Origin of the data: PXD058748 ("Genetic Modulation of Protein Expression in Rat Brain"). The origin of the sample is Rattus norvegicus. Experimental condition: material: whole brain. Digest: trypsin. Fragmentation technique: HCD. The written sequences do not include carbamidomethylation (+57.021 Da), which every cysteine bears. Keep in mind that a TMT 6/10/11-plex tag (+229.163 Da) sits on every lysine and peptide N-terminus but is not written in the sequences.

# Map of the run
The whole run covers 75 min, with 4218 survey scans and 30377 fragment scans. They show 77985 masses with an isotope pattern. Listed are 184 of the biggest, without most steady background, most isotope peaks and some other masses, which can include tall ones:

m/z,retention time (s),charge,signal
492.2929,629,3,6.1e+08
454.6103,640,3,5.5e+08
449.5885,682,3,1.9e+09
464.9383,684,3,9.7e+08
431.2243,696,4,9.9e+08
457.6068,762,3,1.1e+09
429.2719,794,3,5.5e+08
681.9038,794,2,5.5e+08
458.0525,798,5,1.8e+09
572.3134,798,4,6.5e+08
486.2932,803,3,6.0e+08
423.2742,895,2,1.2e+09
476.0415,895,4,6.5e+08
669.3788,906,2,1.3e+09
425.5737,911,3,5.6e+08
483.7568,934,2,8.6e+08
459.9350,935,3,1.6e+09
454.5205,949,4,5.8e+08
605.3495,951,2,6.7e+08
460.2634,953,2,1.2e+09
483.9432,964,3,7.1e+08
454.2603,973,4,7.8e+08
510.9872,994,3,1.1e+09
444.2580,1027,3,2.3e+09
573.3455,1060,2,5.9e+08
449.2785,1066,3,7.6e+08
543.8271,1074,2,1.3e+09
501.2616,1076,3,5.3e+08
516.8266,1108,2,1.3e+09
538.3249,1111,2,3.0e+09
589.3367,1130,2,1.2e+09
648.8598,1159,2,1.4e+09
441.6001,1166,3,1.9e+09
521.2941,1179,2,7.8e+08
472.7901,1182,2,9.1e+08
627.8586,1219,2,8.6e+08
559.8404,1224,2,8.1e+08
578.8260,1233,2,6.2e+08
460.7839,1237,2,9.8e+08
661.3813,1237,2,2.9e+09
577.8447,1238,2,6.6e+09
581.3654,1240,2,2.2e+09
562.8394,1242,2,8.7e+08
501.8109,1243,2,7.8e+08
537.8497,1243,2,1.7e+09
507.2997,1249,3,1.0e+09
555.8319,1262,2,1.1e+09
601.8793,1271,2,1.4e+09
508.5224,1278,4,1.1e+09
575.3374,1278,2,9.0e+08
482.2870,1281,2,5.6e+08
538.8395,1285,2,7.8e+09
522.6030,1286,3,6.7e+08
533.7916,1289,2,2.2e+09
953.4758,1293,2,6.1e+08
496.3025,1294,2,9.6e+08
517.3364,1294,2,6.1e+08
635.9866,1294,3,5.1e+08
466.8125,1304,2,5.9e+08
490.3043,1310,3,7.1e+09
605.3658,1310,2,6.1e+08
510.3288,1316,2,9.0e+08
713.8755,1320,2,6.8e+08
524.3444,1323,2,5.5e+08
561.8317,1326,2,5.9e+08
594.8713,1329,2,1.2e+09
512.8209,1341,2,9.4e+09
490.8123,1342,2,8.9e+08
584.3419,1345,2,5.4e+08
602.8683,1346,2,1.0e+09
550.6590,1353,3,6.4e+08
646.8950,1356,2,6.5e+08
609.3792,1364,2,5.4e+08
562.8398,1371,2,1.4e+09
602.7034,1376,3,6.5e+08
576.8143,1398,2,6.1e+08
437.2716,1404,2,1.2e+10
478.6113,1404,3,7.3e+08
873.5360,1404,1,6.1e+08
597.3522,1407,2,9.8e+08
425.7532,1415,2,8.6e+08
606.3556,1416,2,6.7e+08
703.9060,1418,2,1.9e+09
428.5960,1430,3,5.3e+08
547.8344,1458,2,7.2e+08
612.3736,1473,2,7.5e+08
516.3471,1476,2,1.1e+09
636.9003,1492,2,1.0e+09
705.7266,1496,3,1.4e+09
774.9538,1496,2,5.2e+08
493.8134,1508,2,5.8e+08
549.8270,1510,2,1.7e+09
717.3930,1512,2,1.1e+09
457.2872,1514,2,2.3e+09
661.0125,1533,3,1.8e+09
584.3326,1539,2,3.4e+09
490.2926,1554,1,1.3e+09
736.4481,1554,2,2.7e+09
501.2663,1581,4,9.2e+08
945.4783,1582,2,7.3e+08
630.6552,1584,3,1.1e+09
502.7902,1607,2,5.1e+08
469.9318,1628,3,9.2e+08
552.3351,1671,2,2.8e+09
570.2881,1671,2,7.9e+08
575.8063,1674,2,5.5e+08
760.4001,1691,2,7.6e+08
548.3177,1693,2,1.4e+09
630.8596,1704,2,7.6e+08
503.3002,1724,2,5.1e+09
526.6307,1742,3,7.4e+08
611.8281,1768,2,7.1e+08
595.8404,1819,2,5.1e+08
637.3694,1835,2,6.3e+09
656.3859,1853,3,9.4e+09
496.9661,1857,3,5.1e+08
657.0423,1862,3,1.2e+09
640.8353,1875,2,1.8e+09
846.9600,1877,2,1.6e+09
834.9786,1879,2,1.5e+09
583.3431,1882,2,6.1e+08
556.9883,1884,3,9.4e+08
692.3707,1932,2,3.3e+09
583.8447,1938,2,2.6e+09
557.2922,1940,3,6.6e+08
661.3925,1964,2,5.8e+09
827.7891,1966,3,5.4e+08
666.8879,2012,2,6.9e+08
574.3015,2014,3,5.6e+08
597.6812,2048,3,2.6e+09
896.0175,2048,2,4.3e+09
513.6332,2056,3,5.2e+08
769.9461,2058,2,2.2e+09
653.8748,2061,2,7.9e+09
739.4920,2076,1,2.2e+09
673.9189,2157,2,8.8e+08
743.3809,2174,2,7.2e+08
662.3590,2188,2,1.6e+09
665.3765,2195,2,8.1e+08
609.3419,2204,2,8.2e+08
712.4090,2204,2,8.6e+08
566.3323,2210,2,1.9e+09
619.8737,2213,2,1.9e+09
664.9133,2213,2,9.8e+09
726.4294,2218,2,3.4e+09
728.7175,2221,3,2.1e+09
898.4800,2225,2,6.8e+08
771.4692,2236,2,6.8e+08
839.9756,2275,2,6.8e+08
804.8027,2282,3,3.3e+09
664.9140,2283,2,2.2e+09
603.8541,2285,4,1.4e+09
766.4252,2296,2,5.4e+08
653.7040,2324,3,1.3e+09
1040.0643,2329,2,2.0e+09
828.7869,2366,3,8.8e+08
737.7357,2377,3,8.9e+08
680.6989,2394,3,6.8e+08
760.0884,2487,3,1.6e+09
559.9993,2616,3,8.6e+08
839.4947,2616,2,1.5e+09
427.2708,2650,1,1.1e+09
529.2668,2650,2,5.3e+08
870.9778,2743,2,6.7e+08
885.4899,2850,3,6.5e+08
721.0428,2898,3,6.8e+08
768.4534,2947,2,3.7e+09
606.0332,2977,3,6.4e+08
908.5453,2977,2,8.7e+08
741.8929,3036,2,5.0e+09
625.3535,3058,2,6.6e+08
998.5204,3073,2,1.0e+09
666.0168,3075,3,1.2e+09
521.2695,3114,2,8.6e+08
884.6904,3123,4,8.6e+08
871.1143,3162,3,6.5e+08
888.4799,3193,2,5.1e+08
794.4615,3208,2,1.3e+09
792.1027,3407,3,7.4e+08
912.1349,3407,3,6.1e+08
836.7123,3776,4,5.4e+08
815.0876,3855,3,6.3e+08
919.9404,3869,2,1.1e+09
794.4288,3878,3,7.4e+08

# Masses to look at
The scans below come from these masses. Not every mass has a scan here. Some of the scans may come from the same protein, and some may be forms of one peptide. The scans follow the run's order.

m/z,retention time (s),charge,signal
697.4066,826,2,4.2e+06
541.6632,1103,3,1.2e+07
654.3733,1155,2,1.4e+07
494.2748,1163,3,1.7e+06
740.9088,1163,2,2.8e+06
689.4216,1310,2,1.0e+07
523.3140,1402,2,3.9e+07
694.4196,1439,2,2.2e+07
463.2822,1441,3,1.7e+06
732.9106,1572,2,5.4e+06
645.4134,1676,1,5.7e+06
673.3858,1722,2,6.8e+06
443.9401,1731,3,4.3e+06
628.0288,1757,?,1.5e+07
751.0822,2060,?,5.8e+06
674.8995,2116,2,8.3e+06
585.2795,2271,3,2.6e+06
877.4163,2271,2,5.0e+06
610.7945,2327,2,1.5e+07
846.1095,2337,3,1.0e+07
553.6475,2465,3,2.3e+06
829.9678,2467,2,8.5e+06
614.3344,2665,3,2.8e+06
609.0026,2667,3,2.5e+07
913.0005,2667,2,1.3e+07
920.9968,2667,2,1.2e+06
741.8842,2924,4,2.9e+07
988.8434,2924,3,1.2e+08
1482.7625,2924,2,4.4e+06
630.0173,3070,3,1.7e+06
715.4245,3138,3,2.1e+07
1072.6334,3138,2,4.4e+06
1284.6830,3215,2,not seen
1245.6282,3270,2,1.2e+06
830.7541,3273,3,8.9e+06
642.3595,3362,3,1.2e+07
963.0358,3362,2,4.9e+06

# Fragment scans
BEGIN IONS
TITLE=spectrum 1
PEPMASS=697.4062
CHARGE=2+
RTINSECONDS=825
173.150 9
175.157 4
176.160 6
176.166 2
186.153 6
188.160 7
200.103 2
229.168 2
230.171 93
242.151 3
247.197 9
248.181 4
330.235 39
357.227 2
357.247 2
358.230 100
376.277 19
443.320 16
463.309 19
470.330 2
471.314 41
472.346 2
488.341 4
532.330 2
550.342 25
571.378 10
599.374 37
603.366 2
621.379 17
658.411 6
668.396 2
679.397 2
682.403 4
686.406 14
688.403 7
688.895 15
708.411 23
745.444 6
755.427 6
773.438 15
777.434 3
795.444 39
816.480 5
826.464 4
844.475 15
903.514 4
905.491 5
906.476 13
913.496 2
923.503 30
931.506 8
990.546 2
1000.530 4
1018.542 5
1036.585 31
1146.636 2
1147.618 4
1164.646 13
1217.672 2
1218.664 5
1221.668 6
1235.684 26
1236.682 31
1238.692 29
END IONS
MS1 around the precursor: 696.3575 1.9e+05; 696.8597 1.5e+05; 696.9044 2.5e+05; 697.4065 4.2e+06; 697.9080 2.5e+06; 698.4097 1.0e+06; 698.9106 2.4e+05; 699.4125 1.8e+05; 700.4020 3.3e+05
Annotated peaks:
358.230: b1+
230.171: intact tag
471.314: b2+
795.444: y6+
330.235: a1+
599.374: b3+
1036.585: y8+
923.503: y7+
550.342: y3+
708.411: y5+
376.277: y1+
463.309: y2+
621.379: y4+
443.320: a2+
688.895: parent-NH3++
773.438: b5+
844.475: b6+
686.406: b4+
906.476: y7-NH3+
571.378: a3+
931.506: b7+
688.403: parent-H2O++
745.444: a5+
755.427: b5-H2O+
658.411: a4+
905.491: y7-H2O+
816.480: a6+
1018.542: b8+
826.464: b6-H2O+
903.514: a7+
1000.530: b8-H2O+
777.434: y6-H2O+
242.151: internal IQ
668.396: b4-H2O+
913.496: b7-H2O+
990.546: a8+
603.366: y4-H2O+
532.330: y3-H2O+
Interpretation: QIQSSASSK (confidence 0.99)

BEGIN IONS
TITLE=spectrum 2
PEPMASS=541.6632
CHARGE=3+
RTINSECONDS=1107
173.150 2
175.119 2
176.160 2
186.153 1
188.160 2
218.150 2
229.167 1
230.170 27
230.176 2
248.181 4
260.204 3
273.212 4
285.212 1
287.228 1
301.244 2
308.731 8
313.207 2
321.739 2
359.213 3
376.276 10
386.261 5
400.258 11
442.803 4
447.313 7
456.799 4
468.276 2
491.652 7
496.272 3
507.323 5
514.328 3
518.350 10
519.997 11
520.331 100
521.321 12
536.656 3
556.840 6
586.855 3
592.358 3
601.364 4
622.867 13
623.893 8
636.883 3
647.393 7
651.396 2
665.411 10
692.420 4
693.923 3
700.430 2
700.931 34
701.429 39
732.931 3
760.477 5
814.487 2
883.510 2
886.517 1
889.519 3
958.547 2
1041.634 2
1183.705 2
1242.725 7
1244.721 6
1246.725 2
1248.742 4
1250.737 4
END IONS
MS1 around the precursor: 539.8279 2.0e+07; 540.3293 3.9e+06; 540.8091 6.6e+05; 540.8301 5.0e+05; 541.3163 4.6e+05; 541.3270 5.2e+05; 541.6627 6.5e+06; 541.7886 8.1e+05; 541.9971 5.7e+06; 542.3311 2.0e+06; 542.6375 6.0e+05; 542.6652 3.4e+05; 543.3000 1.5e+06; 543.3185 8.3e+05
Annotated peaks:
520.331: parent-CH4SO+++
230.170: intact tag
518.350: y3+
376.276: y1+
623.893: y7++
647.393: y4+
447.313: y2+
760.477: y5+
889.519: y6+
1041.634: b5-CH4SO+
1183.705: b7-CH4SO+
Interpretation: M[+15.9949]KELEAAK (confidence 0.90)

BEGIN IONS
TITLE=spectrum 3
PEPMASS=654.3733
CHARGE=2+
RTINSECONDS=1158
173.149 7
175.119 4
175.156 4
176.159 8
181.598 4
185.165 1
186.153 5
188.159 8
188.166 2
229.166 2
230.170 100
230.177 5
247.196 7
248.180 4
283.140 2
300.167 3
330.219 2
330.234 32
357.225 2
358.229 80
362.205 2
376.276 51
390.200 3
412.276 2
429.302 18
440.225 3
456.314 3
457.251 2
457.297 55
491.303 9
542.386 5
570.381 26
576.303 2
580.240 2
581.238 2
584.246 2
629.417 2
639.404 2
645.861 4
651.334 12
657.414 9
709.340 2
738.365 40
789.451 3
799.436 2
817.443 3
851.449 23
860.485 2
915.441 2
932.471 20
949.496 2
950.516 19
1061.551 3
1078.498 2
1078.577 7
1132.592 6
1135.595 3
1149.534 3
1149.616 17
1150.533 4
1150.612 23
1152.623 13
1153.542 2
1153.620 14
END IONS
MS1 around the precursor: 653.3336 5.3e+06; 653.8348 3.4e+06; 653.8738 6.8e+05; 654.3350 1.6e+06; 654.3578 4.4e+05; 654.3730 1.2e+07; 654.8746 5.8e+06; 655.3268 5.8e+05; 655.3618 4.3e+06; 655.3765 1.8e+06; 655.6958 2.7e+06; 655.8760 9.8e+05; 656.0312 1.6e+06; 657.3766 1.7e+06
Annotated peaks:
230.170: intact tag
358.229: b1+
457.297: b2+
376.276: y1+
738.365: y4+
330.234: a1+
570.381: b3+
851.449: y5+
932.471: b6+
950.516: y6+
429.302: a2+
651.334: y3+
657.414: b4+
491.303: y2+
542.386: a3+
645.861: parent-NH3++
817.443: b5+
789.451: a5+
799.436: b5-H2O+
915.441: b6-NH3+
639.404: b4-H2O+
629.417: a4+
Interpretation: QVISCDK (confidence 0.99)

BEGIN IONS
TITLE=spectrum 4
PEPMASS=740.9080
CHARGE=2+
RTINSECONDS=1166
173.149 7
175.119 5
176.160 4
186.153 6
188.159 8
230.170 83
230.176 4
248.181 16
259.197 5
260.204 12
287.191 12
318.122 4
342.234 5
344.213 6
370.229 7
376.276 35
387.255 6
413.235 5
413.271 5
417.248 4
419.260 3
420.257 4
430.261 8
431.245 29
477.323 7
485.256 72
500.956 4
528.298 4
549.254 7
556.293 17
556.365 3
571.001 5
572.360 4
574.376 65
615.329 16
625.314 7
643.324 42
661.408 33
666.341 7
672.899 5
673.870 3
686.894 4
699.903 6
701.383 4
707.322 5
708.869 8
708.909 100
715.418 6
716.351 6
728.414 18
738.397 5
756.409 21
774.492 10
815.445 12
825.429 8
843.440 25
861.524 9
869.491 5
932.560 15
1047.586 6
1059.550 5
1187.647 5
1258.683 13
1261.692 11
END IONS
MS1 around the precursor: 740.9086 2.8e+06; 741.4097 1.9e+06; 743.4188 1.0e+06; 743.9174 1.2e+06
Annotated peaks:
708.909: parent-CH4SO++
230.170: intact tag
485.256: b3-CH4SO+
574.376: y3+
643.324: b5-CH4SO+
376.276: y1+
661.408: y4+
843.440: b7-CH4SO+
756.409: b6-CH4SO+
556.293: b4-CH4SO+
932.560: y7+
287.191: b1+
774.492: y5+
861.524: y6+
549.254: b3+
370.229: b2-CH4SO+
477.323: y2+
1047.586: y8+
707.322: b5+
259.197: a1+
556.365: y3-H2O+
Interpretation: GM[+15.9949]DASLSPTK (confidence 0.99)

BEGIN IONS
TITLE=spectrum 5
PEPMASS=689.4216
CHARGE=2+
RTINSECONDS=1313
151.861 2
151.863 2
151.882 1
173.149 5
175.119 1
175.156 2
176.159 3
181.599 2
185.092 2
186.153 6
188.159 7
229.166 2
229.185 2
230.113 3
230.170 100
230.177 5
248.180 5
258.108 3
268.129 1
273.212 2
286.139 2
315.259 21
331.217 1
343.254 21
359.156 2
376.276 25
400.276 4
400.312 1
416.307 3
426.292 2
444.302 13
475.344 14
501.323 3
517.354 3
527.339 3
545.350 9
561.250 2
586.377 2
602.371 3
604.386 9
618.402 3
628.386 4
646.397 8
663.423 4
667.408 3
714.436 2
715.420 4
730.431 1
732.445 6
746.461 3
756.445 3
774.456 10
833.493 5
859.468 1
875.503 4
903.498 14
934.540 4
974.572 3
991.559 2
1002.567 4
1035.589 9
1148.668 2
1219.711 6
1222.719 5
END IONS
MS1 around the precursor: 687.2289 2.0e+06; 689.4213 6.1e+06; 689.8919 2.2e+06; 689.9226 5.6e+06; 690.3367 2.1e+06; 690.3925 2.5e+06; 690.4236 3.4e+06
Annotated peaks:
230.170: intact tag
376.276: y1+
315.259: a1+
343.254: b1+
903.498: b6+
475.344: y2+
444.302: b2+
774.456: b5+
1035.589: y7+
545.350: b3+
604.386: y3+
646.397: b4+
732.445: y4+
833.493: y5+
934.540: y6+
875.503: a6+
628.386: b4-H2O+
1002.567: b7+
715.420: y4-NH3+
618.402: a4+
517.354: a3+
527.339: b3-H2O+
416.307: a2+
746.461: a5+
230.113: internal TQ
756.445: b5-H2O+
974.572: a7+
258.108: internal QE
359.156: internal TQE
426.292: b2-H2O+
586.377: y3-H2O+
714.436: y4-H2O+
Interpretation: ITTTQEVK (confidence 0.99)

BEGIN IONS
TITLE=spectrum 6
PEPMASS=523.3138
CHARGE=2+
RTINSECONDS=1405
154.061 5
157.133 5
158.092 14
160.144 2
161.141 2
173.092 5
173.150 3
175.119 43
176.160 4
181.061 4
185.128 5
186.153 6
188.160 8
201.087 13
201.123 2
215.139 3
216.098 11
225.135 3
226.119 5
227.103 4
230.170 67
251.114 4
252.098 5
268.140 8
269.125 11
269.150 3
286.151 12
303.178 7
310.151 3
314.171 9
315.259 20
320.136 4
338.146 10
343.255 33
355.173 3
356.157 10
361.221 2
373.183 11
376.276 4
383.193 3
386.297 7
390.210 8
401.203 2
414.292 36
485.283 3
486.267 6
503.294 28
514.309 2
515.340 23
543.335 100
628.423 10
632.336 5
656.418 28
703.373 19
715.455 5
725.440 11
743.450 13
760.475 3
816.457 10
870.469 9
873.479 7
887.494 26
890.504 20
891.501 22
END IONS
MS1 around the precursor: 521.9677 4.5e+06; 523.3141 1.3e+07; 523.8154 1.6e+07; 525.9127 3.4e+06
Annotated peaks:
543.335: b3+
230.170: intact tag
175.119: y1+
414.292: b2+
343.255: b1+
503.294: y4+
656.418: b4+
515.340: a3+
315.259: a1+
703.373: y6+
158.092: y1-NH3+
201.087: internal AE
743.450: b5+
286.151: y2-NH3+
373.183: y3-NH3+
725.440: b5-H2O+
216.098: internal SQ
628.423: a4+
314.171: internal AEL
390.210: y3+
303.178: y2+
386.297: a2+
486.267: y4-NH3+
173.092: internal AE-CO
632.336: y5+
715.455: a5+
485.283: y4-H2O+
514.309: parent-H2O++
401.203: internal AELS
201.123: internal LS
Interpretation: LAELSQR (confidence 0.99)

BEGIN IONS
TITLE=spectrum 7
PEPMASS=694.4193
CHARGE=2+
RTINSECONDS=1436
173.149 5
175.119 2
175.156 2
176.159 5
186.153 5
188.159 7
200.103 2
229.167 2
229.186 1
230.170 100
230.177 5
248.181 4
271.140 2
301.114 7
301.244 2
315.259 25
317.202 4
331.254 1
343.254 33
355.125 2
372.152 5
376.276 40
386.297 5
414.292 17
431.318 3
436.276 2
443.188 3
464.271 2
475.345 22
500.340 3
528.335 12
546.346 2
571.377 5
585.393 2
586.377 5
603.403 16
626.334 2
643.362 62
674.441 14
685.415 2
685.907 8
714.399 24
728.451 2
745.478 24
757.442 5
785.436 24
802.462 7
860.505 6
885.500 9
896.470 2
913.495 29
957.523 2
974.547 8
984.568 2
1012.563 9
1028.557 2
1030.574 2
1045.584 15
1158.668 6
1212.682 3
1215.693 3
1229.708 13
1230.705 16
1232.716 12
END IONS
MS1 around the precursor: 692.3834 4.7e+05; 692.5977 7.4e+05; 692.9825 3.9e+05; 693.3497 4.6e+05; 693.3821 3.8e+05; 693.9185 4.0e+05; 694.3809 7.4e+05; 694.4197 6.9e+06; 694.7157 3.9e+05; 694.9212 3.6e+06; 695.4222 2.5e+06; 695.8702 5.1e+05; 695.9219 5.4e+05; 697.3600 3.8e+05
Annotated peaks:
230.170: intact tag
643.362: b4+
376.276: y1+
343.254: b1+
913.495: b7+
315.259: a1+
785.436: b6+
745.478: y5+
714.399: b5+
475.345: y2+
414.292: b2+
603.403: y3+
1045.584: y8+
674.441: y4+
528.335: b3+
1012.563: b8+
885.500: a7+
685.907: parent-NH3++
974.547: y7+
301.114: internal AND
860.505: y6+
757.442: a6+
586.377: y3-NH3+
386.297: a2+
372.152: internal ANDA
500.340: a3+
984.568: a8+
896.470: b7-NH3+
685.415: parent-H2O++
957.523: y7-NH3+
585.393: y3-H2O+
626.334: b4-NH3+
728.451: y5-NH3+
200.103: internal AQ
271.140: internal AAQ
1028.557: y8-NH3+
Interpretation: LANDAAQVK (confidence 0.99)

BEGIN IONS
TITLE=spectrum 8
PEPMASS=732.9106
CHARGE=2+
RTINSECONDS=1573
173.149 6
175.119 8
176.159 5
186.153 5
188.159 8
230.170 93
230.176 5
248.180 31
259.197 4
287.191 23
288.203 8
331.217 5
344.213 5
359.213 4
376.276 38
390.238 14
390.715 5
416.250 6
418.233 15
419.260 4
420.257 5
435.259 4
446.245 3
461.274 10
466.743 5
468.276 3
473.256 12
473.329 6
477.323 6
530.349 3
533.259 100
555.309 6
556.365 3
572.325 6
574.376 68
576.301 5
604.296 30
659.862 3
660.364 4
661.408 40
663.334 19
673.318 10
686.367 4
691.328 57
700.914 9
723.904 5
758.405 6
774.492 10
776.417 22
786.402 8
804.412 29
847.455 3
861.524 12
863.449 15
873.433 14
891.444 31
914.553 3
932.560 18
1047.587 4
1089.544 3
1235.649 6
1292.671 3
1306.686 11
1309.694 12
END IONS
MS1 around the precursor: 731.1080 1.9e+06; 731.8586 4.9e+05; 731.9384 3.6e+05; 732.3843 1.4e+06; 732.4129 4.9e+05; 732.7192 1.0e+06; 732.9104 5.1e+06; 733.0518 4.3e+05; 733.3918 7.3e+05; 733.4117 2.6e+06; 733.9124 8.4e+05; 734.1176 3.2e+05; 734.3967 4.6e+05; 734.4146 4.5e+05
Compared with scan 4, the neutral mass is about 15.99 Da lighter. Shared peaks include scan 4's y1+, y2+, y3+, y4+, y5+, y6+, y7+ and y8+. Moved by the same mass: scan 4's b3+ to 533.259, b5+ to 691.328.
Annotated peaks:
533.259: b3+
230.170: intact tag
574.376: y3+
691.328: b5+
661.408: y4+
376.276: y1+
891.444: b7+
604.296: b4+
804.412: b6+
287.191: b1+
776.417: a6+
663.334: a5+
932.560: y7+
418.233: b2+
863.449: a7+
873.433: b7-H2O+
390.238: a2+
861.524: y6+
673.318: b5-H2O+
774.492: y5+
786.402: b6-H2O+
477.323: y2+
723.904: parent-H2O++
576.301: a4+
1047.587: y8+
259.197: a1+
1089.544: b9+
914.553: y7-H2O+
556.365: y3-H2O+
Interpretation: GMDASLSPTK (confidence 0.99)

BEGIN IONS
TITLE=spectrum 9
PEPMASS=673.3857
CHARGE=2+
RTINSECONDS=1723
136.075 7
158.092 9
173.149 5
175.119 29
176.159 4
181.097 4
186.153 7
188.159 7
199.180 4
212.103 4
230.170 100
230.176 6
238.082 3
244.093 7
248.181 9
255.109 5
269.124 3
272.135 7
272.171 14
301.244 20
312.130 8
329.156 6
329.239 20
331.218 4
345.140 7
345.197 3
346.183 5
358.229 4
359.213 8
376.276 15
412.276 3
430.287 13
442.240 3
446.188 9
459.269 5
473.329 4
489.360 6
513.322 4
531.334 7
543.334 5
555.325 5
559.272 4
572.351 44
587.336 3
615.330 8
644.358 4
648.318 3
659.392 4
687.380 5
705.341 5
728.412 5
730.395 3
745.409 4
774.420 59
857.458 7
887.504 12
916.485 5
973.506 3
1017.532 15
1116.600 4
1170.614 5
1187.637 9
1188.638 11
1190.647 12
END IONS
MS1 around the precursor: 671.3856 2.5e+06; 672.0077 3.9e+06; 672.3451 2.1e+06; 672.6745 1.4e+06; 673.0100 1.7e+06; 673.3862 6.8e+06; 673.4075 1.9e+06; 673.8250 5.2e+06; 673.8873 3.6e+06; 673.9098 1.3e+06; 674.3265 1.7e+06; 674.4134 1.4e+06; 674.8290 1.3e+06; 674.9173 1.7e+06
Annotated peaks:
230.170: intact tag
774.420: b5+
572.351: y5+
175.119: y1+
301.244: a1+
329.239: b1+
1017.532: y9+
430.287: b2+
887.504: b6+
446.188: internal TTQD
158.092: y1-NH3+
244.093: internal QD
345.140: internal TQD
272.135: y2-NH3+
531.334: b3+
329.156: y3-NH3+
346.183: y3+
916.485: y8+
555.325: y5-NH3+
459.269: y4+
687.380: y6+
659.392: b4+
513.322: b3-H2O+
412.276: b2-H2O+
442.240: y4-NH3+
Interpretation: VTTQDLIGNR (confidence 0.99)

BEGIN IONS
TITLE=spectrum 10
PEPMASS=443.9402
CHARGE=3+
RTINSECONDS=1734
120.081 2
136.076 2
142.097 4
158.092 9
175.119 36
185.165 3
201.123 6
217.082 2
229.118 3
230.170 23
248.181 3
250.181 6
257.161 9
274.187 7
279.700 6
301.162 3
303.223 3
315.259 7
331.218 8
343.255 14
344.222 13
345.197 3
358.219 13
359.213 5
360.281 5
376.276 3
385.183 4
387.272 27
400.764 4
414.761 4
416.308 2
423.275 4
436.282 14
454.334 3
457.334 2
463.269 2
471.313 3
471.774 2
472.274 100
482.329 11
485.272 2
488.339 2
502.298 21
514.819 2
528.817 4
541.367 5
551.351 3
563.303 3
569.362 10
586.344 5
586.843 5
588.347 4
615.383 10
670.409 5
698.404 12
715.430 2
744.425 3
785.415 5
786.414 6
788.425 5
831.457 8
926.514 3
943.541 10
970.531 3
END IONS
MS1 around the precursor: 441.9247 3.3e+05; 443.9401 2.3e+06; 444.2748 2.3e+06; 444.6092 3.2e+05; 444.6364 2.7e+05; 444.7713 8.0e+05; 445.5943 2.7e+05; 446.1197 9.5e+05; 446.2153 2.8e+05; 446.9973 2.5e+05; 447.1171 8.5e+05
Annotated peaks:
472.274: b6++
175.119: y1+
387.272: y3+
230.170: intact tag
502.298: y4+
343.255: b1+
358.219: b4++
698.404: b4-NH3+
482.329: b2-NH3+
569.362: b3-NH3+
943.541: b6+
615.383: y5+
257.161: y2-NH3+
158.092: y1-NH3+
831.457: y7+
315.259: a1+
274.187: y2+
250.181: b2++
201.123: internal LD-CO
528.817: b7++
414.761: b5++
229.118: internal LD
744.425: y6+
926.514: b6-NH3+
970.531: y8-NH3+
463.269: b6-H2O++
485.272: y4-NH3+
217.082: internal SE
715.430: b4+
Interpretation: LRSELDIVR (confidence 0.99)

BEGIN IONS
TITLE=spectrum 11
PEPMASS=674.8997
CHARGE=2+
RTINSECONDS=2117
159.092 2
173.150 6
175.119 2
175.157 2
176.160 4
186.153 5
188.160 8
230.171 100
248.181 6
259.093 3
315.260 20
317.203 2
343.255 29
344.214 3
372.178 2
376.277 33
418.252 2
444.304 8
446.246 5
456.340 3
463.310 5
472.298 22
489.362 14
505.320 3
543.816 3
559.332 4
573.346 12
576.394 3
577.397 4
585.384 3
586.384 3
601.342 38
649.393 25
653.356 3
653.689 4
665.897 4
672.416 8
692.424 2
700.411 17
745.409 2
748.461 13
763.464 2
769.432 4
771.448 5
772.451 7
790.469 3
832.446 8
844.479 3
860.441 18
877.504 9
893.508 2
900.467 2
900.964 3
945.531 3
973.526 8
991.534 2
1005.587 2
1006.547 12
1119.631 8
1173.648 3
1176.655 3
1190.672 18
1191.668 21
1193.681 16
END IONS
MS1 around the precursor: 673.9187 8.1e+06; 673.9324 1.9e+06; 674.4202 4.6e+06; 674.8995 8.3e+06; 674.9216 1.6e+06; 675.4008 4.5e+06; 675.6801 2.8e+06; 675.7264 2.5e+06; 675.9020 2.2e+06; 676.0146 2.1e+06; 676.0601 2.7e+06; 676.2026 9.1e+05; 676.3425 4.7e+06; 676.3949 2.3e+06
Annotated peaks:
230.171: intact tag
601.342: b3+
376.277: y1+
343.255: b1+
649.393: y3+
472.298: b2+
315.260: a1+
860.441: b5+
700.411: b4+
489.362: y2+
748.461: y4+
1006.547: y6+
573.346: a3+
877.504: y5+
973.526: b6+
444.304: a2+
672.416: a4+
832.446: a5+
665.897: parent-H2O++
259.093: internal EE
945.531: a6+
Interpretation: LEEVCLK (confidence 0.98)

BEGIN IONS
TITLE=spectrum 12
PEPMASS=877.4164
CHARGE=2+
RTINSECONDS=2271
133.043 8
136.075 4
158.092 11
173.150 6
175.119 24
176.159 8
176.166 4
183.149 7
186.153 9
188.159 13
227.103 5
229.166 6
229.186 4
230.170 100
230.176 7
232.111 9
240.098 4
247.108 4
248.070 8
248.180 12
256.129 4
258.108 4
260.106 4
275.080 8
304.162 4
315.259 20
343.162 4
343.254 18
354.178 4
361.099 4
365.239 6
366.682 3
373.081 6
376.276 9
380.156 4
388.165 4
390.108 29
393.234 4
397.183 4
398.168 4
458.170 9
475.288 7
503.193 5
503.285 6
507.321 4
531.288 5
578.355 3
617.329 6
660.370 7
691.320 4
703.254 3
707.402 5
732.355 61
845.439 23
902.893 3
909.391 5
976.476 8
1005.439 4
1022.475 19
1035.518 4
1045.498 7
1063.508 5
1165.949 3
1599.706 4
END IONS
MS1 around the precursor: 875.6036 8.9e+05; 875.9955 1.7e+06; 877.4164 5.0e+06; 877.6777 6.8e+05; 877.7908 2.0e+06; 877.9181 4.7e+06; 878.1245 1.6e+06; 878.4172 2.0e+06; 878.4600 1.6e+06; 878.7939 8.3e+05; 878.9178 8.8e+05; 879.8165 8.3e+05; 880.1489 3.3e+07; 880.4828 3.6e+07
Annotated peaks:
230.170: intact tag
732.355: b4+
390.108: internal CND
175.119: y1+
845.439: b5+
315.259: a1+
1022.475: y8+
343.254: b1+
158.092: y1-NH3+
133.043: C(cam) immonium
976.476: b6+
1045.498: b7-H2O+
475.288: a2+
503.285: b2+
617.329: b3+
503.193: internal CNDL
531.288: y4+
1063.508: b7+
909.391: y7+
1035.518: a7+
304.162: y2+
691.320: y5+
343.162: internal NDL
388.165: internal CVQ
Interpretation: LCNDLMSCVQER (confidence 0.99)

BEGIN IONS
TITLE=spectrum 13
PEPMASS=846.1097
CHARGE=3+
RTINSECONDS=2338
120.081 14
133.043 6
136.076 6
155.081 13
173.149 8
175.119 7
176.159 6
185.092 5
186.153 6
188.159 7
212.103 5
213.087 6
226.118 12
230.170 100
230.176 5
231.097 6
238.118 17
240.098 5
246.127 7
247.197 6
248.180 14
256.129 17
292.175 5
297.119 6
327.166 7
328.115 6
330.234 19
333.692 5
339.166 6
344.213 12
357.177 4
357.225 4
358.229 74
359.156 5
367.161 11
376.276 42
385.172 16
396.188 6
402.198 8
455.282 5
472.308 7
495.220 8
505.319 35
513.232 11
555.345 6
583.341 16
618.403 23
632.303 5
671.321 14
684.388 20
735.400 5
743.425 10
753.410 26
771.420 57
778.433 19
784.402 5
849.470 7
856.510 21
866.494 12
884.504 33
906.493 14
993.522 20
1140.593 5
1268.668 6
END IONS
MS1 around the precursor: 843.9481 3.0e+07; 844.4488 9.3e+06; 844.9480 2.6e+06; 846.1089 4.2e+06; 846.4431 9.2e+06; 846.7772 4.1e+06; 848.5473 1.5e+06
Annotated peaks:
230.170: intact tag
358.229: b1+
771.420: b5+
376.276: y1+
505.319: y2+
884.504: b6+
753.410: b5-H2O+
618.403: y3+
856.510: a6+
684.388: b4+
993.522: y7+
330.234: a1+
778.433: y4+
256.129: internal PGT
238.118: internal PGT-H2O
583.341: b3+
385.172: internal PGTE
906.493: y6+
120.081: F immonium
155.081: internal PG
226.118: internal PQ
866.494: b6-H2O+
513.232: internal PGTEQ
743.425: a5+
327.166: internal PQT
849.470: y5+
555.345: a3+
213.087: internal TE-H2O
133.043: C(cam) immonium
231.097: internal TE
1268.668: b10+
359.156: internal TEQ
455.282: b2+
1140.593: y8+
Interpretation: QPQTSLPGTEQFSGACLEK (confidence 0.99)

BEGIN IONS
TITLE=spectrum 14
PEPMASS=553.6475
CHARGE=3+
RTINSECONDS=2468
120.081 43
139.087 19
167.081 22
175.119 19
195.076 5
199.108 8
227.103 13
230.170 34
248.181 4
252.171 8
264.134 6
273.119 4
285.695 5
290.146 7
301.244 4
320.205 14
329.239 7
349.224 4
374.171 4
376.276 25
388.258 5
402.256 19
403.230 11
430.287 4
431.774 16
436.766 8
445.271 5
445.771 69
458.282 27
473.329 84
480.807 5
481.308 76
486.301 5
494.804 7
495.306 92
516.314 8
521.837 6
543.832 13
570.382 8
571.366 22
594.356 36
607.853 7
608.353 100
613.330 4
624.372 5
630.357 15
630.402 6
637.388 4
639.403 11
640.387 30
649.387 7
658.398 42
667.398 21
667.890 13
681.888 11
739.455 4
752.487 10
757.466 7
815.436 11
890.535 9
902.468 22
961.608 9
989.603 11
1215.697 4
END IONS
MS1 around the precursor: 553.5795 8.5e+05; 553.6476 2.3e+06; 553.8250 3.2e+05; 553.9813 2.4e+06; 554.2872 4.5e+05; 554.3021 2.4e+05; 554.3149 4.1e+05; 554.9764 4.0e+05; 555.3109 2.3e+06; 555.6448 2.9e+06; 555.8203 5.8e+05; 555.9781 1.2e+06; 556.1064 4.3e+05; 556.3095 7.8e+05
Annotated peaks:
658.398: b4+
230.170: intact tag
640.387: b4-H2O+
458.282: b2+
571.366: b3+
902.468: y8+
175.119: y1+
630.357: y5+
403.230: y3+
815.436: y7+
516.314: y4+
329.239: b1+
757.466: b5+
290.146: y2+
630.402: a4+
739.455: b5-H2O+
430.287: a2+
273.119: y2-NH3+
613.330: y5-NH3+
301.244: a1+
Interpretation: VELSVSGQNLLDR (confidence 0.99)

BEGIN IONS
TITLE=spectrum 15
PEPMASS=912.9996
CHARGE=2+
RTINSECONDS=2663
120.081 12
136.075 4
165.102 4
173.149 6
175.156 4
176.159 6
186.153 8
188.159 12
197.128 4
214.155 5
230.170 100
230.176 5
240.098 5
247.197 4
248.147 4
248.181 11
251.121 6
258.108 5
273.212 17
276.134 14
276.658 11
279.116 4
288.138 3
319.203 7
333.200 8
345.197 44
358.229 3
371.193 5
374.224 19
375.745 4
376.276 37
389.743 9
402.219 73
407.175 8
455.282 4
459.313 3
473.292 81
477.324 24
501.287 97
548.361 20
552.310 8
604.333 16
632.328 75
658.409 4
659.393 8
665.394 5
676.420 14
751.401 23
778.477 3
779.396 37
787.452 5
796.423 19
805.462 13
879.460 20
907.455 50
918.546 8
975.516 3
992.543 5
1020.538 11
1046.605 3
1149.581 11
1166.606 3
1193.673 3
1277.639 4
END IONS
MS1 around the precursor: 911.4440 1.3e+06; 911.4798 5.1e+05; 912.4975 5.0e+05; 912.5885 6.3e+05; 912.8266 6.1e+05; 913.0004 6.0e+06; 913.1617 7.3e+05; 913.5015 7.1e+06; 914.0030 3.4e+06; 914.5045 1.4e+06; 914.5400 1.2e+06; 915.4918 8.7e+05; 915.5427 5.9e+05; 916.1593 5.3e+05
Annotated peaks:
230.170: intact tag
501.287: b3+
473.292: a3+
632.328: b4+
402.219: b2+
907.455: b6+
345.197: b1+
779.396: b5+
376.276: y1+
477.324: y2+
751.401: a5+
548.361: y3+
879.460: a6+
374.224: a2+
604.333: a4+
276.134: internal FQ
676.420: y4+
805.462: y5+
120.081: F immonium
1020.538: b7+
1149.581: b8+
918.546: y6+
407.175: internal MFQ
659.393: y4-NH3+
251.121: internal MF-CO
992.543: a7+
787.452: y5-H2O+
240.098: internal EQ-H2O
371.193: internal QIE
258.108: internal EQ
1277.639: b9+
279.116: internal MF
658.409: y4-H2O+
1193.673: y8+
288.138: internal GVM
1046.605: y7+
459.313: y2-H2O+
Interpretation: DGVMFQIEQATK (confidence 0.99)

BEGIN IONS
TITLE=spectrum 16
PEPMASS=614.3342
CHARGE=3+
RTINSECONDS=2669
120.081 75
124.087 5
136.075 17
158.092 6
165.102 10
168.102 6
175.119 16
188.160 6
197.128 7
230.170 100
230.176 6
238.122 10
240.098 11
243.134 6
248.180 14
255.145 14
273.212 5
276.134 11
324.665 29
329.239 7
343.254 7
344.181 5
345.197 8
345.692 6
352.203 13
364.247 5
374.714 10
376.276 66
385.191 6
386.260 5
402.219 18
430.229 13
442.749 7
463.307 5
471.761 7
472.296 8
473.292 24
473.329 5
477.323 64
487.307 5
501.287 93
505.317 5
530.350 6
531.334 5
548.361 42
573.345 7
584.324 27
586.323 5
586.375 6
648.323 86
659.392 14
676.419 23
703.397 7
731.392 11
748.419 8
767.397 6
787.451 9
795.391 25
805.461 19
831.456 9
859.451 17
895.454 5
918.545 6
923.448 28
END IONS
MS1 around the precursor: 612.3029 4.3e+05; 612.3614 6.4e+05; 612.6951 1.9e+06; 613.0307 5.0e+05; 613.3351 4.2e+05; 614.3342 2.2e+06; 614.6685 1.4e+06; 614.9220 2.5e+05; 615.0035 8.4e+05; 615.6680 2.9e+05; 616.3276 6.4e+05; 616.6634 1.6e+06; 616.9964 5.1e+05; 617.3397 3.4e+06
Relative to scan 15, this peptide measures about 16.00 Da heavier. Shared peaks include that scan's b2+, b3+, y1+, y2+, y3+, y4+, y5+ and y6+. Moved by the same mass: scan 15's b4+ to 648.323, b5+ to 795.391, b6+ to 923.448.
Annotated peaks:
230.170: intact tag
501.287: b3+
648.323: b4+
120.081: F immonium
376.276: y1+
477.323: y2+
548.361: y3+
923.448: b6+
584.324: b4-CH4SO+
795.391: b5+
473.292: a3+
676.419: y4+
805.461: y5+
402.219: b2+
859.451: b6-CH4SO+
659.392: y4-NH3+
276.134: internal FQ
731.392: b5-CH4SO+
787.451: y5-H2O+
345.197: b1+
243.134: internal IE
918.545: y6+
530.350: y3-H2O+
767.397: a5+
531.334: y3-NH3+
895.454: a6+
Interpretation: DGVM[+15.9949]FQIEQATK (confidence 0.99)

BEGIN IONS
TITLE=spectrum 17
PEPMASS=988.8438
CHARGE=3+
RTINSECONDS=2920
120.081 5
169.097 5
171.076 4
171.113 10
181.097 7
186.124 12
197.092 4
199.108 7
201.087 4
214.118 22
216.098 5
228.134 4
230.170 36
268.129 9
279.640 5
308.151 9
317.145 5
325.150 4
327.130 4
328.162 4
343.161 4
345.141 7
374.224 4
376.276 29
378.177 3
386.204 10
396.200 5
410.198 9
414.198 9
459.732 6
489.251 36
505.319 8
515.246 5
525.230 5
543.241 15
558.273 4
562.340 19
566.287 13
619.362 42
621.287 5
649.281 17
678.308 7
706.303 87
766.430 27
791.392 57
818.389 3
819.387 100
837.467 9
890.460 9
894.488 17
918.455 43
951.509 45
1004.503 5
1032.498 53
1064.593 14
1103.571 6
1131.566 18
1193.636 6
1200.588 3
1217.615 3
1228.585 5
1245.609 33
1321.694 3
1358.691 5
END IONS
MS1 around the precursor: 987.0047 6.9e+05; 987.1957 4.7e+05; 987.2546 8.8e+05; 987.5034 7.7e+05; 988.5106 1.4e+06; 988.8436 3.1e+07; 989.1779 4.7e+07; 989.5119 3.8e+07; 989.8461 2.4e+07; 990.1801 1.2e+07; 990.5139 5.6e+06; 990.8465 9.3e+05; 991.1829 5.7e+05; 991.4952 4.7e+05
Annotated peaks:
819.387: b6+
706.303: b5+
791.392: a6+
1032.498: b8+
951.509: y8+
918.455: b7+
619.362: y4+
489.251: b3+
230.170: intact tag
1245.609: b10+
376.276: y1+
766.430: y5+
214.118: internal VN
562.340: y3+
1131.566: b9+
894.488: y7+
649.281: b4+
543.241: internal PTSGAE
1064.593: y9+
186.124: internal VN-CO
171.113: internal GI
837.467: y6+
414.198: internal PTSGA
890.460: a7+
505.319: y2+
678.308: a5+
181.097: internal PT-H2O
345.141: internal SGAE
199.108: internal PT
1193.636: y10+
1103.571: a9+
1358.691: b11+
621.287: a4+
120.081: F immonium
1004.503: a8+
216.098: internal SGA
1228.585: b10-NH3+
317.145: internal TSGA
343.161: internal PTSG
374.224: b2+
201.087: internal AE
228.134: internal NI
328.162: internal NVN
1217.615: a10+
1321.694: y12+
Interpretation: GSDCGIVNVNIPTSGAEIGGAFGGEK (confidence 0.99)

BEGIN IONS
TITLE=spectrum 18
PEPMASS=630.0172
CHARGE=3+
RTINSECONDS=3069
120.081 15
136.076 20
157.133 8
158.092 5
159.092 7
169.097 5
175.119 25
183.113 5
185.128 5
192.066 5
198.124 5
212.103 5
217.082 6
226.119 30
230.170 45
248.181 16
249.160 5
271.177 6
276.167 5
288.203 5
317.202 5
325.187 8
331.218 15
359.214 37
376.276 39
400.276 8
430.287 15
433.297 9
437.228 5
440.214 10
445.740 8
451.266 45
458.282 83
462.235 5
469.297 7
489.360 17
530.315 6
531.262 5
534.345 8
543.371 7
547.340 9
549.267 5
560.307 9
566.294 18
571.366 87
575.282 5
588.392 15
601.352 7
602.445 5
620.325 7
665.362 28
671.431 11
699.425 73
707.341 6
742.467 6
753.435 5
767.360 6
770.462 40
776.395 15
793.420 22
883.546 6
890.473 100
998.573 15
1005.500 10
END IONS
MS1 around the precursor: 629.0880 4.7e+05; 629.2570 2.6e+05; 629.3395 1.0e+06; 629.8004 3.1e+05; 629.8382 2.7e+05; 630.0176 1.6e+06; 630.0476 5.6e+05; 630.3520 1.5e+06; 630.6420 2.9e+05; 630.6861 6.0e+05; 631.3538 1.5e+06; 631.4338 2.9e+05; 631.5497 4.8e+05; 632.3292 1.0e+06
Annotated peaks:
890.473: y7+
571.366: b3+
458.282: b2+
699.425: b4+
451.266: y3+
230.170: intact tag
770.462: b5+
359.214: b1+
226.119: internal PQ
665.362: y5+
175.119: y1+
793.420: y6+
136.076: Y immonium
566.294: y4+
998.573: b7+
776.395: y6-NH3+
331.218: a1+
430.287: a2+
671.431: a4+
440.214: internal DPQV
1005.500: y8+
445.740: y7++
157.133: internal AL-CO
325.187: internal PQV
543.371: a3+
883.546: b6+
271.177: y2-NH3+
742.467: a5+
198.124: internal PQ-CO
158.092: y1-NH3+
753.435: b5-NH3+
185.128: internal AL
288.203: y2+
437.228: y7-NH3++
549.267: y4-NH3+
Interpretation: EVLQALDPQVDYLR (confidence 0.99)

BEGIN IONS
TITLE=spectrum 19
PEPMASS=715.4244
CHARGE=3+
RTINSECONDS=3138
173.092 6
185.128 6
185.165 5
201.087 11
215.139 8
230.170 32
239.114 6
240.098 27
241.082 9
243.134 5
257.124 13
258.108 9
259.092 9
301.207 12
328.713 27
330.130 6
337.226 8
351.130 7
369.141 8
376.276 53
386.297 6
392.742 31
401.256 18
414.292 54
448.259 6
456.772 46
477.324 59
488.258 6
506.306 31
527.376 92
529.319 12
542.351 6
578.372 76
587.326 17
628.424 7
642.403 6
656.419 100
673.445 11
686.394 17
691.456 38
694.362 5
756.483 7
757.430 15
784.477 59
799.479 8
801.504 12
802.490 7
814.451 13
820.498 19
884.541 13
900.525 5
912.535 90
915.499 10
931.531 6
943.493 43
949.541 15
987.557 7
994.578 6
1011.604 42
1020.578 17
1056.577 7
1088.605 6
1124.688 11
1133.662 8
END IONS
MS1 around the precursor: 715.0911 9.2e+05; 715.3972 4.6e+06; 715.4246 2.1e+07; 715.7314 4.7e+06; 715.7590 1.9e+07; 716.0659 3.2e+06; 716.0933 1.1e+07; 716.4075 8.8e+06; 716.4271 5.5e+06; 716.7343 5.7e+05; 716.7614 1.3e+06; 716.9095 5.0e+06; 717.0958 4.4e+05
Annotated peaks:
656.419: b4+
527.376: b3+
912.535: b6+
578.372: y3+
784.477: b5+
477.324: y2+
414.292: b2+
376.276: y1+
1011.604: b7+
691.456: y4+
230.170: intact tag
240.098: internal EQ-H2O
820.498: y5+
1020.578: y7+
949.541: y6+
884.541: a6+
257.124: internal QQ
301.207: b1+
201.087: internal AE
1124.688: b8+
673.445: y4-H2O+
259.092: internal EE
258.108: internal EQ
241.082: internal EE-H2O
1133.662: y8+
215.139: internal LT
337.226: y4-H2O++
628.424: a4+
802.490: y5-H2O+
756.483: a5+
330.130: internal AEE
386.297: a2+
185.128: internal LA
173.092: internal AE-CO
931.531: y6-H2O+
994.578: b7-NH3+
243.134: internal LE
Interpretation: AILEQQVLAEELTTK (confidence 0.99)
Likely also present: LGELDGEITSTLVVQQGR, 3+, precursor 715.40. Ions: y4+ 488.258, b3+ 529.319, y5+ 587.326, b4+ 642.403, y6+ 686.394, b5+ 757.430, y7+ 799.479, b6+ 814.451, y8+ 900.525, b7+ 943.493, y9+ 987.557, b8+ 1056.577, y10+ 1088.605

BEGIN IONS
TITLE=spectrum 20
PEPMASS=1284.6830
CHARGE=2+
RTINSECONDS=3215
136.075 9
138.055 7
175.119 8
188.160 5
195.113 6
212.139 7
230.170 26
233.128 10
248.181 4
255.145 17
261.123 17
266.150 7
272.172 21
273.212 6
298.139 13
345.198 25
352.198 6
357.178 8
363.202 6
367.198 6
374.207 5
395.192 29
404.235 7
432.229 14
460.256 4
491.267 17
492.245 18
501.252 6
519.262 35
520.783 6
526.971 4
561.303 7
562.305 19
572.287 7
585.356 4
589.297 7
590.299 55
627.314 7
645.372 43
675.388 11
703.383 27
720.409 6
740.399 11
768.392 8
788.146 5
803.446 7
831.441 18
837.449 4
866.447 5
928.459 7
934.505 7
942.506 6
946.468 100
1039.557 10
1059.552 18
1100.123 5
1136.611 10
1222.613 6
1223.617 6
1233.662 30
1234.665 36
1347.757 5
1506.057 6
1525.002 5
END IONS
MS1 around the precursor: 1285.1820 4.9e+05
Annotated peaks:
946.468: b7+
590.299: b4+
645.372: y5+
1234.665: y11+ isotope
519.262: b3+
1233.662: y11+
395.192: internal PPAE
703.383: b5+
230.170: intact tag
345.198: b1+
272.172: y2+
562.305: a4+
492.245: internal PPPAE
1059.552: b8+
831.441: b6+
261.123: internal PY
255.145: y2-NH3+
491.267: a3+
432.229: b2+
298.139: internal PAE
675.388: a5+
1136.611: y10+
1039.557: y9+
233.128: internal PY-CO
136.075: Y immonium
175.119: y1+
357.178: internal LQD
928.459: b7-H2O+
589.297: internal PPPPAE
404.235: a2+
803.446: a6+
572.287: b4-H2O+
266.150: internal PPA
195.113: internal PP
1223.617: b9+ isotope
1222.613: b9+
363.202: internal PPPA
501.252: b3-H2O+
942.506: y8+
374.207: internal YIP
460.256: internal PPPPA
Interpretation: DSSALQDLYIPPPPAEPYIPR (confidence 0.99)

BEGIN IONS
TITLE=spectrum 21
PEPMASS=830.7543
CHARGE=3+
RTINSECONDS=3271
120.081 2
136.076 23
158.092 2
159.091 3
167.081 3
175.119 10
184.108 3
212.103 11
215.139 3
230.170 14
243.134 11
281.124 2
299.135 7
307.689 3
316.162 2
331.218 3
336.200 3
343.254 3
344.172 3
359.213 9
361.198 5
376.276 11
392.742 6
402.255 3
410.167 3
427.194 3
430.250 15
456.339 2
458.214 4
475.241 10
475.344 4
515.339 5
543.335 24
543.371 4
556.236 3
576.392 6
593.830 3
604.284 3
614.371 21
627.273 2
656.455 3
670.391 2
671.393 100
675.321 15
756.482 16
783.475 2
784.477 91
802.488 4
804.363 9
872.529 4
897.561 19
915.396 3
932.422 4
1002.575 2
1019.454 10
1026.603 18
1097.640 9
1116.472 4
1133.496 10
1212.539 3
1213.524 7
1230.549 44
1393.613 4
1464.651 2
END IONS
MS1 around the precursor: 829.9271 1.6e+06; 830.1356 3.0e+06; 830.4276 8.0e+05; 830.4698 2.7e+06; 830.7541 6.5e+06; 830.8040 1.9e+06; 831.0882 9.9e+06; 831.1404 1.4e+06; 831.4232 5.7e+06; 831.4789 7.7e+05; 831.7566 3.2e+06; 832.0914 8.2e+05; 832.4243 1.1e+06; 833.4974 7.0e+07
Annotated peaks:
671.393: b5+
784.477: b6+
1230.549: y10+
543.335: b3+
136.076: Y immonium
614.371: b4+
897.561: b7+
1026.603: b8+
756.482: a6+
675.321: y5+
430.250: b2+
230.170: intact tag
243.134: internal LE
212.103: internal PN
1133.496: y9+
1019.454: y8+
175.119: y1+
475.241: y3+
1097.640: b9+
804.363: y6+
359.213: b1+
299.135: internal PNS
1213.524: y10-NH3+
361.198: y2+
515.339: a3+
932.422: y7+
1393.613: y11+
458.214: y3-NH3+
1116.472: y9-NH3+
402.255: a2+
604.284: y4+
427.194: internal PNSQ
344.172: y2-NH3+
556.236: internal PNSQE
159.091: W immonium
915.396: y7-NH3+
331.218: a1+
215.139: internal LE-CO
184.108: internal PN-CO
1212.539: y10-H2O+
281.124: internal PNS-H2O
1464.651: y12+
158.092: y1-NH3+
627.273: internal PNSQEA
Interpretation: EALAGLLEAYPNSQEAENWR (confidence 0.99)

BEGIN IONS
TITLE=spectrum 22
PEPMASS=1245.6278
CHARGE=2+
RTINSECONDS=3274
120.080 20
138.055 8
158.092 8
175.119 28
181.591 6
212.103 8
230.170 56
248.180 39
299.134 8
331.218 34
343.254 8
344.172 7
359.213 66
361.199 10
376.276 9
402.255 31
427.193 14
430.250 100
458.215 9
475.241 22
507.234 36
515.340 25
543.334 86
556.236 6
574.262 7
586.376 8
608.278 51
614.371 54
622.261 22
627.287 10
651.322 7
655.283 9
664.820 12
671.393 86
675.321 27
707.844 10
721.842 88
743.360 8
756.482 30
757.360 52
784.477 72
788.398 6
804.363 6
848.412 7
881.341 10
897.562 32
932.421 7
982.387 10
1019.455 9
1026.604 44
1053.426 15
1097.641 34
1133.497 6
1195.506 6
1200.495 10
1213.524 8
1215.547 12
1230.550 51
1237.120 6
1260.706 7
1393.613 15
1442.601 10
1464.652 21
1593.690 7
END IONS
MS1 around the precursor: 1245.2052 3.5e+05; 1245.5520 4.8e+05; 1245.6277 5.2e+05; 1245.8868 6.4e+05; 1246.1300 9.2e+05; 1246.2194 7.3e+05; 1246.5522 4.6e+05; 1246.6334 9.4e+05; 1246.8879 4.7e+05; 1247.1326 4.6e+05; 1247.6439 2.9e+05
Same neutral mass as scan 21, in a different charge state and at about the same time. Shared peaks include scan 21's y5+, y6+, y7+, y8+, y9+, y10+, y11+ and y12+.
Annotated peaks:
430.250: b2+
671.393: b5+
543.334: b3+
784.477: b6+
359.213: b1+
230.170: intact tag
614.371: b4+
1230.550: y10+
1026.604: b8+
331.218: a1+
1097.641: b9+
897.562: b7+
402.255: a2+
756.482: a6+
175.119: y1+
675.321: y5+
515.340: a3+
475.241: y3+
1464.652: y12+
1393.613: y11+
427.193: internal PNSQ
361.199: y2+
1019.455: y8+
458.215: y3-NH3+
212.103: internal PN
1213.524: y10-NH3+
586.376: a4+
158.092: y1-NH3+
299.134: internal PNS
1260.706: b10+
1593.690: y13+
932.421: y7+
344.172: y2-NH3+
556.236: internal PNSQE
804.363: y6+
1237.120: parent-NH3++
1133.497: y9+
Interpretation: EALAGLLEAYPNSQEAENWR (confidence 0.99)

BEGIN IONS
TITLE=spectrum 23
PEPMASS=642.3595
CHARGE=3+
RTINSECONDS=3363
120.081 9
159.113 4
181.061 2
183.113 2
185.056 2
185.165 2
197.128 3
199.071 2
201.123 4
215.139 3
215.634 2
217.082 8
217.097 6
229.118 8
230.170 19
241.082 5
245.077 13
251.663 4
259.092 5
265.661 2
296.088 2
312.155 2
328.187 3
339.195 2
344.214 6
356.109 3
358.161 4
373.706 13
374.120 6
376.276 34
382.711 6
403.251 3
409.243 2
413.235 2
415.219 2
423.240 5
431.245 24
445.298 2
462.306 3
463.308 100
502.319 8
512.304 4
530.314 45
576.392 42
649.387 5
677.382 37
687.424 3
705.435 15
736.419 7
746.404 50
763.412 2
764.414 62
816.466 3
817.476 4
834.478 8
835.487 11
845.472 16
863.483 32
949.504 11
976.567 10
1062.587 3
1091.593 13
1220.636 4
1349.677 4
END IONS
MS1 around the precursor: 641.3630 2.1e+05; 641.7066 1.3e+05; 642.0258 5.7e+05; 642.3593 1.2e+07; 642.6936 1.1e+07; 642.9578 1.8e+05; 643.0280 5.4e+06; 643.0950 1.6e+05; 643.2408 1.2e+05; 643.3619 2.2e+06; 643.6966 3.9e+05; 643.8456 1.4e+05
Annotated peaks:
463.308: y2+
764.414: b5+
746.404: b5-H2O+
530.314: b3+
576.392: y3+
677.382: b4+
376.276: y1+
863.483: b6+
431.245: b2+
230.170: intact tag
845.472: b6-H2O+
705.435: y4+
1091.593: b8+
245.077: internal DE
949.504: y6+
835.487: a6+
976.567: b7+
120.081: F immonium
502.319: a3+
229.118: internal LD
217.082: internal DE-CO
834.478: y5+
736.419: a5+
374.120: internal DEE
344.214: b1+
241.082: internal EE-H2O
259.092: internal EE
649.387: a4+
1220.636: b9+
201.123: internal IS
512.304: b3-H2O+
358.161: internal LDE
1349.677: b10+
816.466: y5-H2O+
687.424: y4-H2O+
1062.587: y7+
356.109: internal DEE-H2O
403.251: a2+
328.187: internal VLD
183.113: internal IS-H2O
413.235: b2-H2O+
415.219: internal SVLD
445.298: y2-H2O+
Interpretation: NSVFSVLDEEISK (confidence 0.99)

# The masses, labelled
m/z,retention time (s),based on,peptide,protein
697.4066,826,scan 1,QIQSSASSK,Macf1
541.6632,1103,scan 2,M[+15.9949]KELEAAK,Pacsin1
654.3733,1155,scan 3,QVISCDK,Diras1
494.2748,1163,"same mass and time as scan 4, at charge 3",GM[+15.9949]DASLSPTK,Macf1
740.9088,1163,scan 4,GM[+15.9949]DASLSPTK,Macf1
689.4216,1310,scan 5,ITTTQEVK,a variant or close relative of Macf1
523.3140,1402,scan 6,LAELSQR,Macf1
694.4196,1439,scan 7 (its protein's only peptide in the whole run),LANDAAQVK,Abcb1a (rests on one peptide)
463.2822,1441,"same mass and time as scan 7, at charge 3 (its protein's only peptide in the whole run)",LANDAAQVK,Abcb1a (rests on one peptide)
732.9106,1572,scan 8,GMDASLSPTK,Macf1
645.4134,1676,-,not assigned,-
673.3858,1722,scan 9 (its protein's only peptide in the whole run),VTTQDLIGNR,Dop1a (rests on one peptide)
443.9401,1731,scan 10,LRSELDIVR,Tom1l2
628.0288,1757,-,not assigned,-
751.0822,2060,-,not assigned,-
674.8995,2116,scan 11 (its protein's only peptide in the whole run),LEEVCLK,Camsap3 (rests on one peptide)
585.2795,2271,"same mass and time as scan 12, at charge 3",LCNDLMSCVQER,Pacsin1
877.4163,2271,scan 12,LCNDLMSCVQER,Pacsin1
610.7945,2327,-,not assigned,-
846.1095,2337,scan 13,QPQTSLPGTEQFSGACLEK,Macf1
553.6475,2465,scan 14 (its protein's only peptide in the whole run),VELSVSGQNLLDR,Cpne2 (rests on one peptide)
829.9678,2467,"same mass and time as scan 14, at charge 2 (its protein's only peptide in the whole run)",VELSVSGQNLLDR,Cpne2 (rests on one peptide)
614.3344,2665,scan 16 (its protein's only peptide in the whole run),DGVM[+15.9949]FQIEQATK,Epdr1 (rests on one peptide)
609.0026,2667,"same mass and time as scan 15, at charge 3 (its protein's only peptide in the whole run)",DGVMFQIEQATK,Epdr1 (rests on one peptide)
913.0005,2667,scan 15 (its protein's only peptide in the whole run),DGVMFQIEQATK,Epdr1 (rests on one peptide)
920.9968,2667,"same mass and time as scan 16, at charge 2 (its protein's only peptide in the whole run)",DGVM[+15.9949]FQIEQATK,Epdr1 (rests on one peptide)
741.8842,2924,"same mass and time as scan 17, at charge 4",GSDCGIVNVNIPTSGAEIGGAFGGEK,Aldh7a1
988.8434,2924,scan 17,GSDCGIVNVNIPTSGAEIGGAFGGEK,Aldh7a1
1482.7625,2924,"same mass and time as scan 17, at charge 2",GSDCGIVNVNIPTSGAEIGGAFGGEK,Aldh7a1
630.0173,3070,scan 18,EVLQALDPQVDYLR,Macf1
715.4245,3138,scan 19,AILEQQVLAEELTTK,Macf1
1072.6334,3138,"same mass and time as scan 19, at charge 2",AILEQQVLAEELTTK,Macf1
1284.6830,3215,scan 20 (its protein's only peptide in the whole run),DSSALQDLYIPPPPAEPYIPR,Cnksr2 (rests on one peptide)
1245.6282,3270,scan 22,EALAGLLEAYPNSQEAENWR,Macf1
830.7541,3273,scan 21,EALAGLLEAYPNSQEAENWR,Macf1
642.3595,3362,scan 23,NSVFSVLDEEISK,Macf1
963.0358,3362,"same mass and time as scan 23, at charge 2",NSVFSVLDEEISK,Macf1

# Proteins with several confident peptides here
- Scans 1, 4, 5, 6, 8, 13, 18, 19, 21, 22 and 23: 9 peptides of Microtubule-actin cross-linking factor 1 (Macf1, D3ZHV2) or of its close relatives.
- Scans 2 and 12: 2 peptides of Protein kinase C and casein kinase substrate in neurons protein 1 (Pacsin1, Q9Z0W5). These scans cover residues 35-46 and 147-154 of its 441 residues.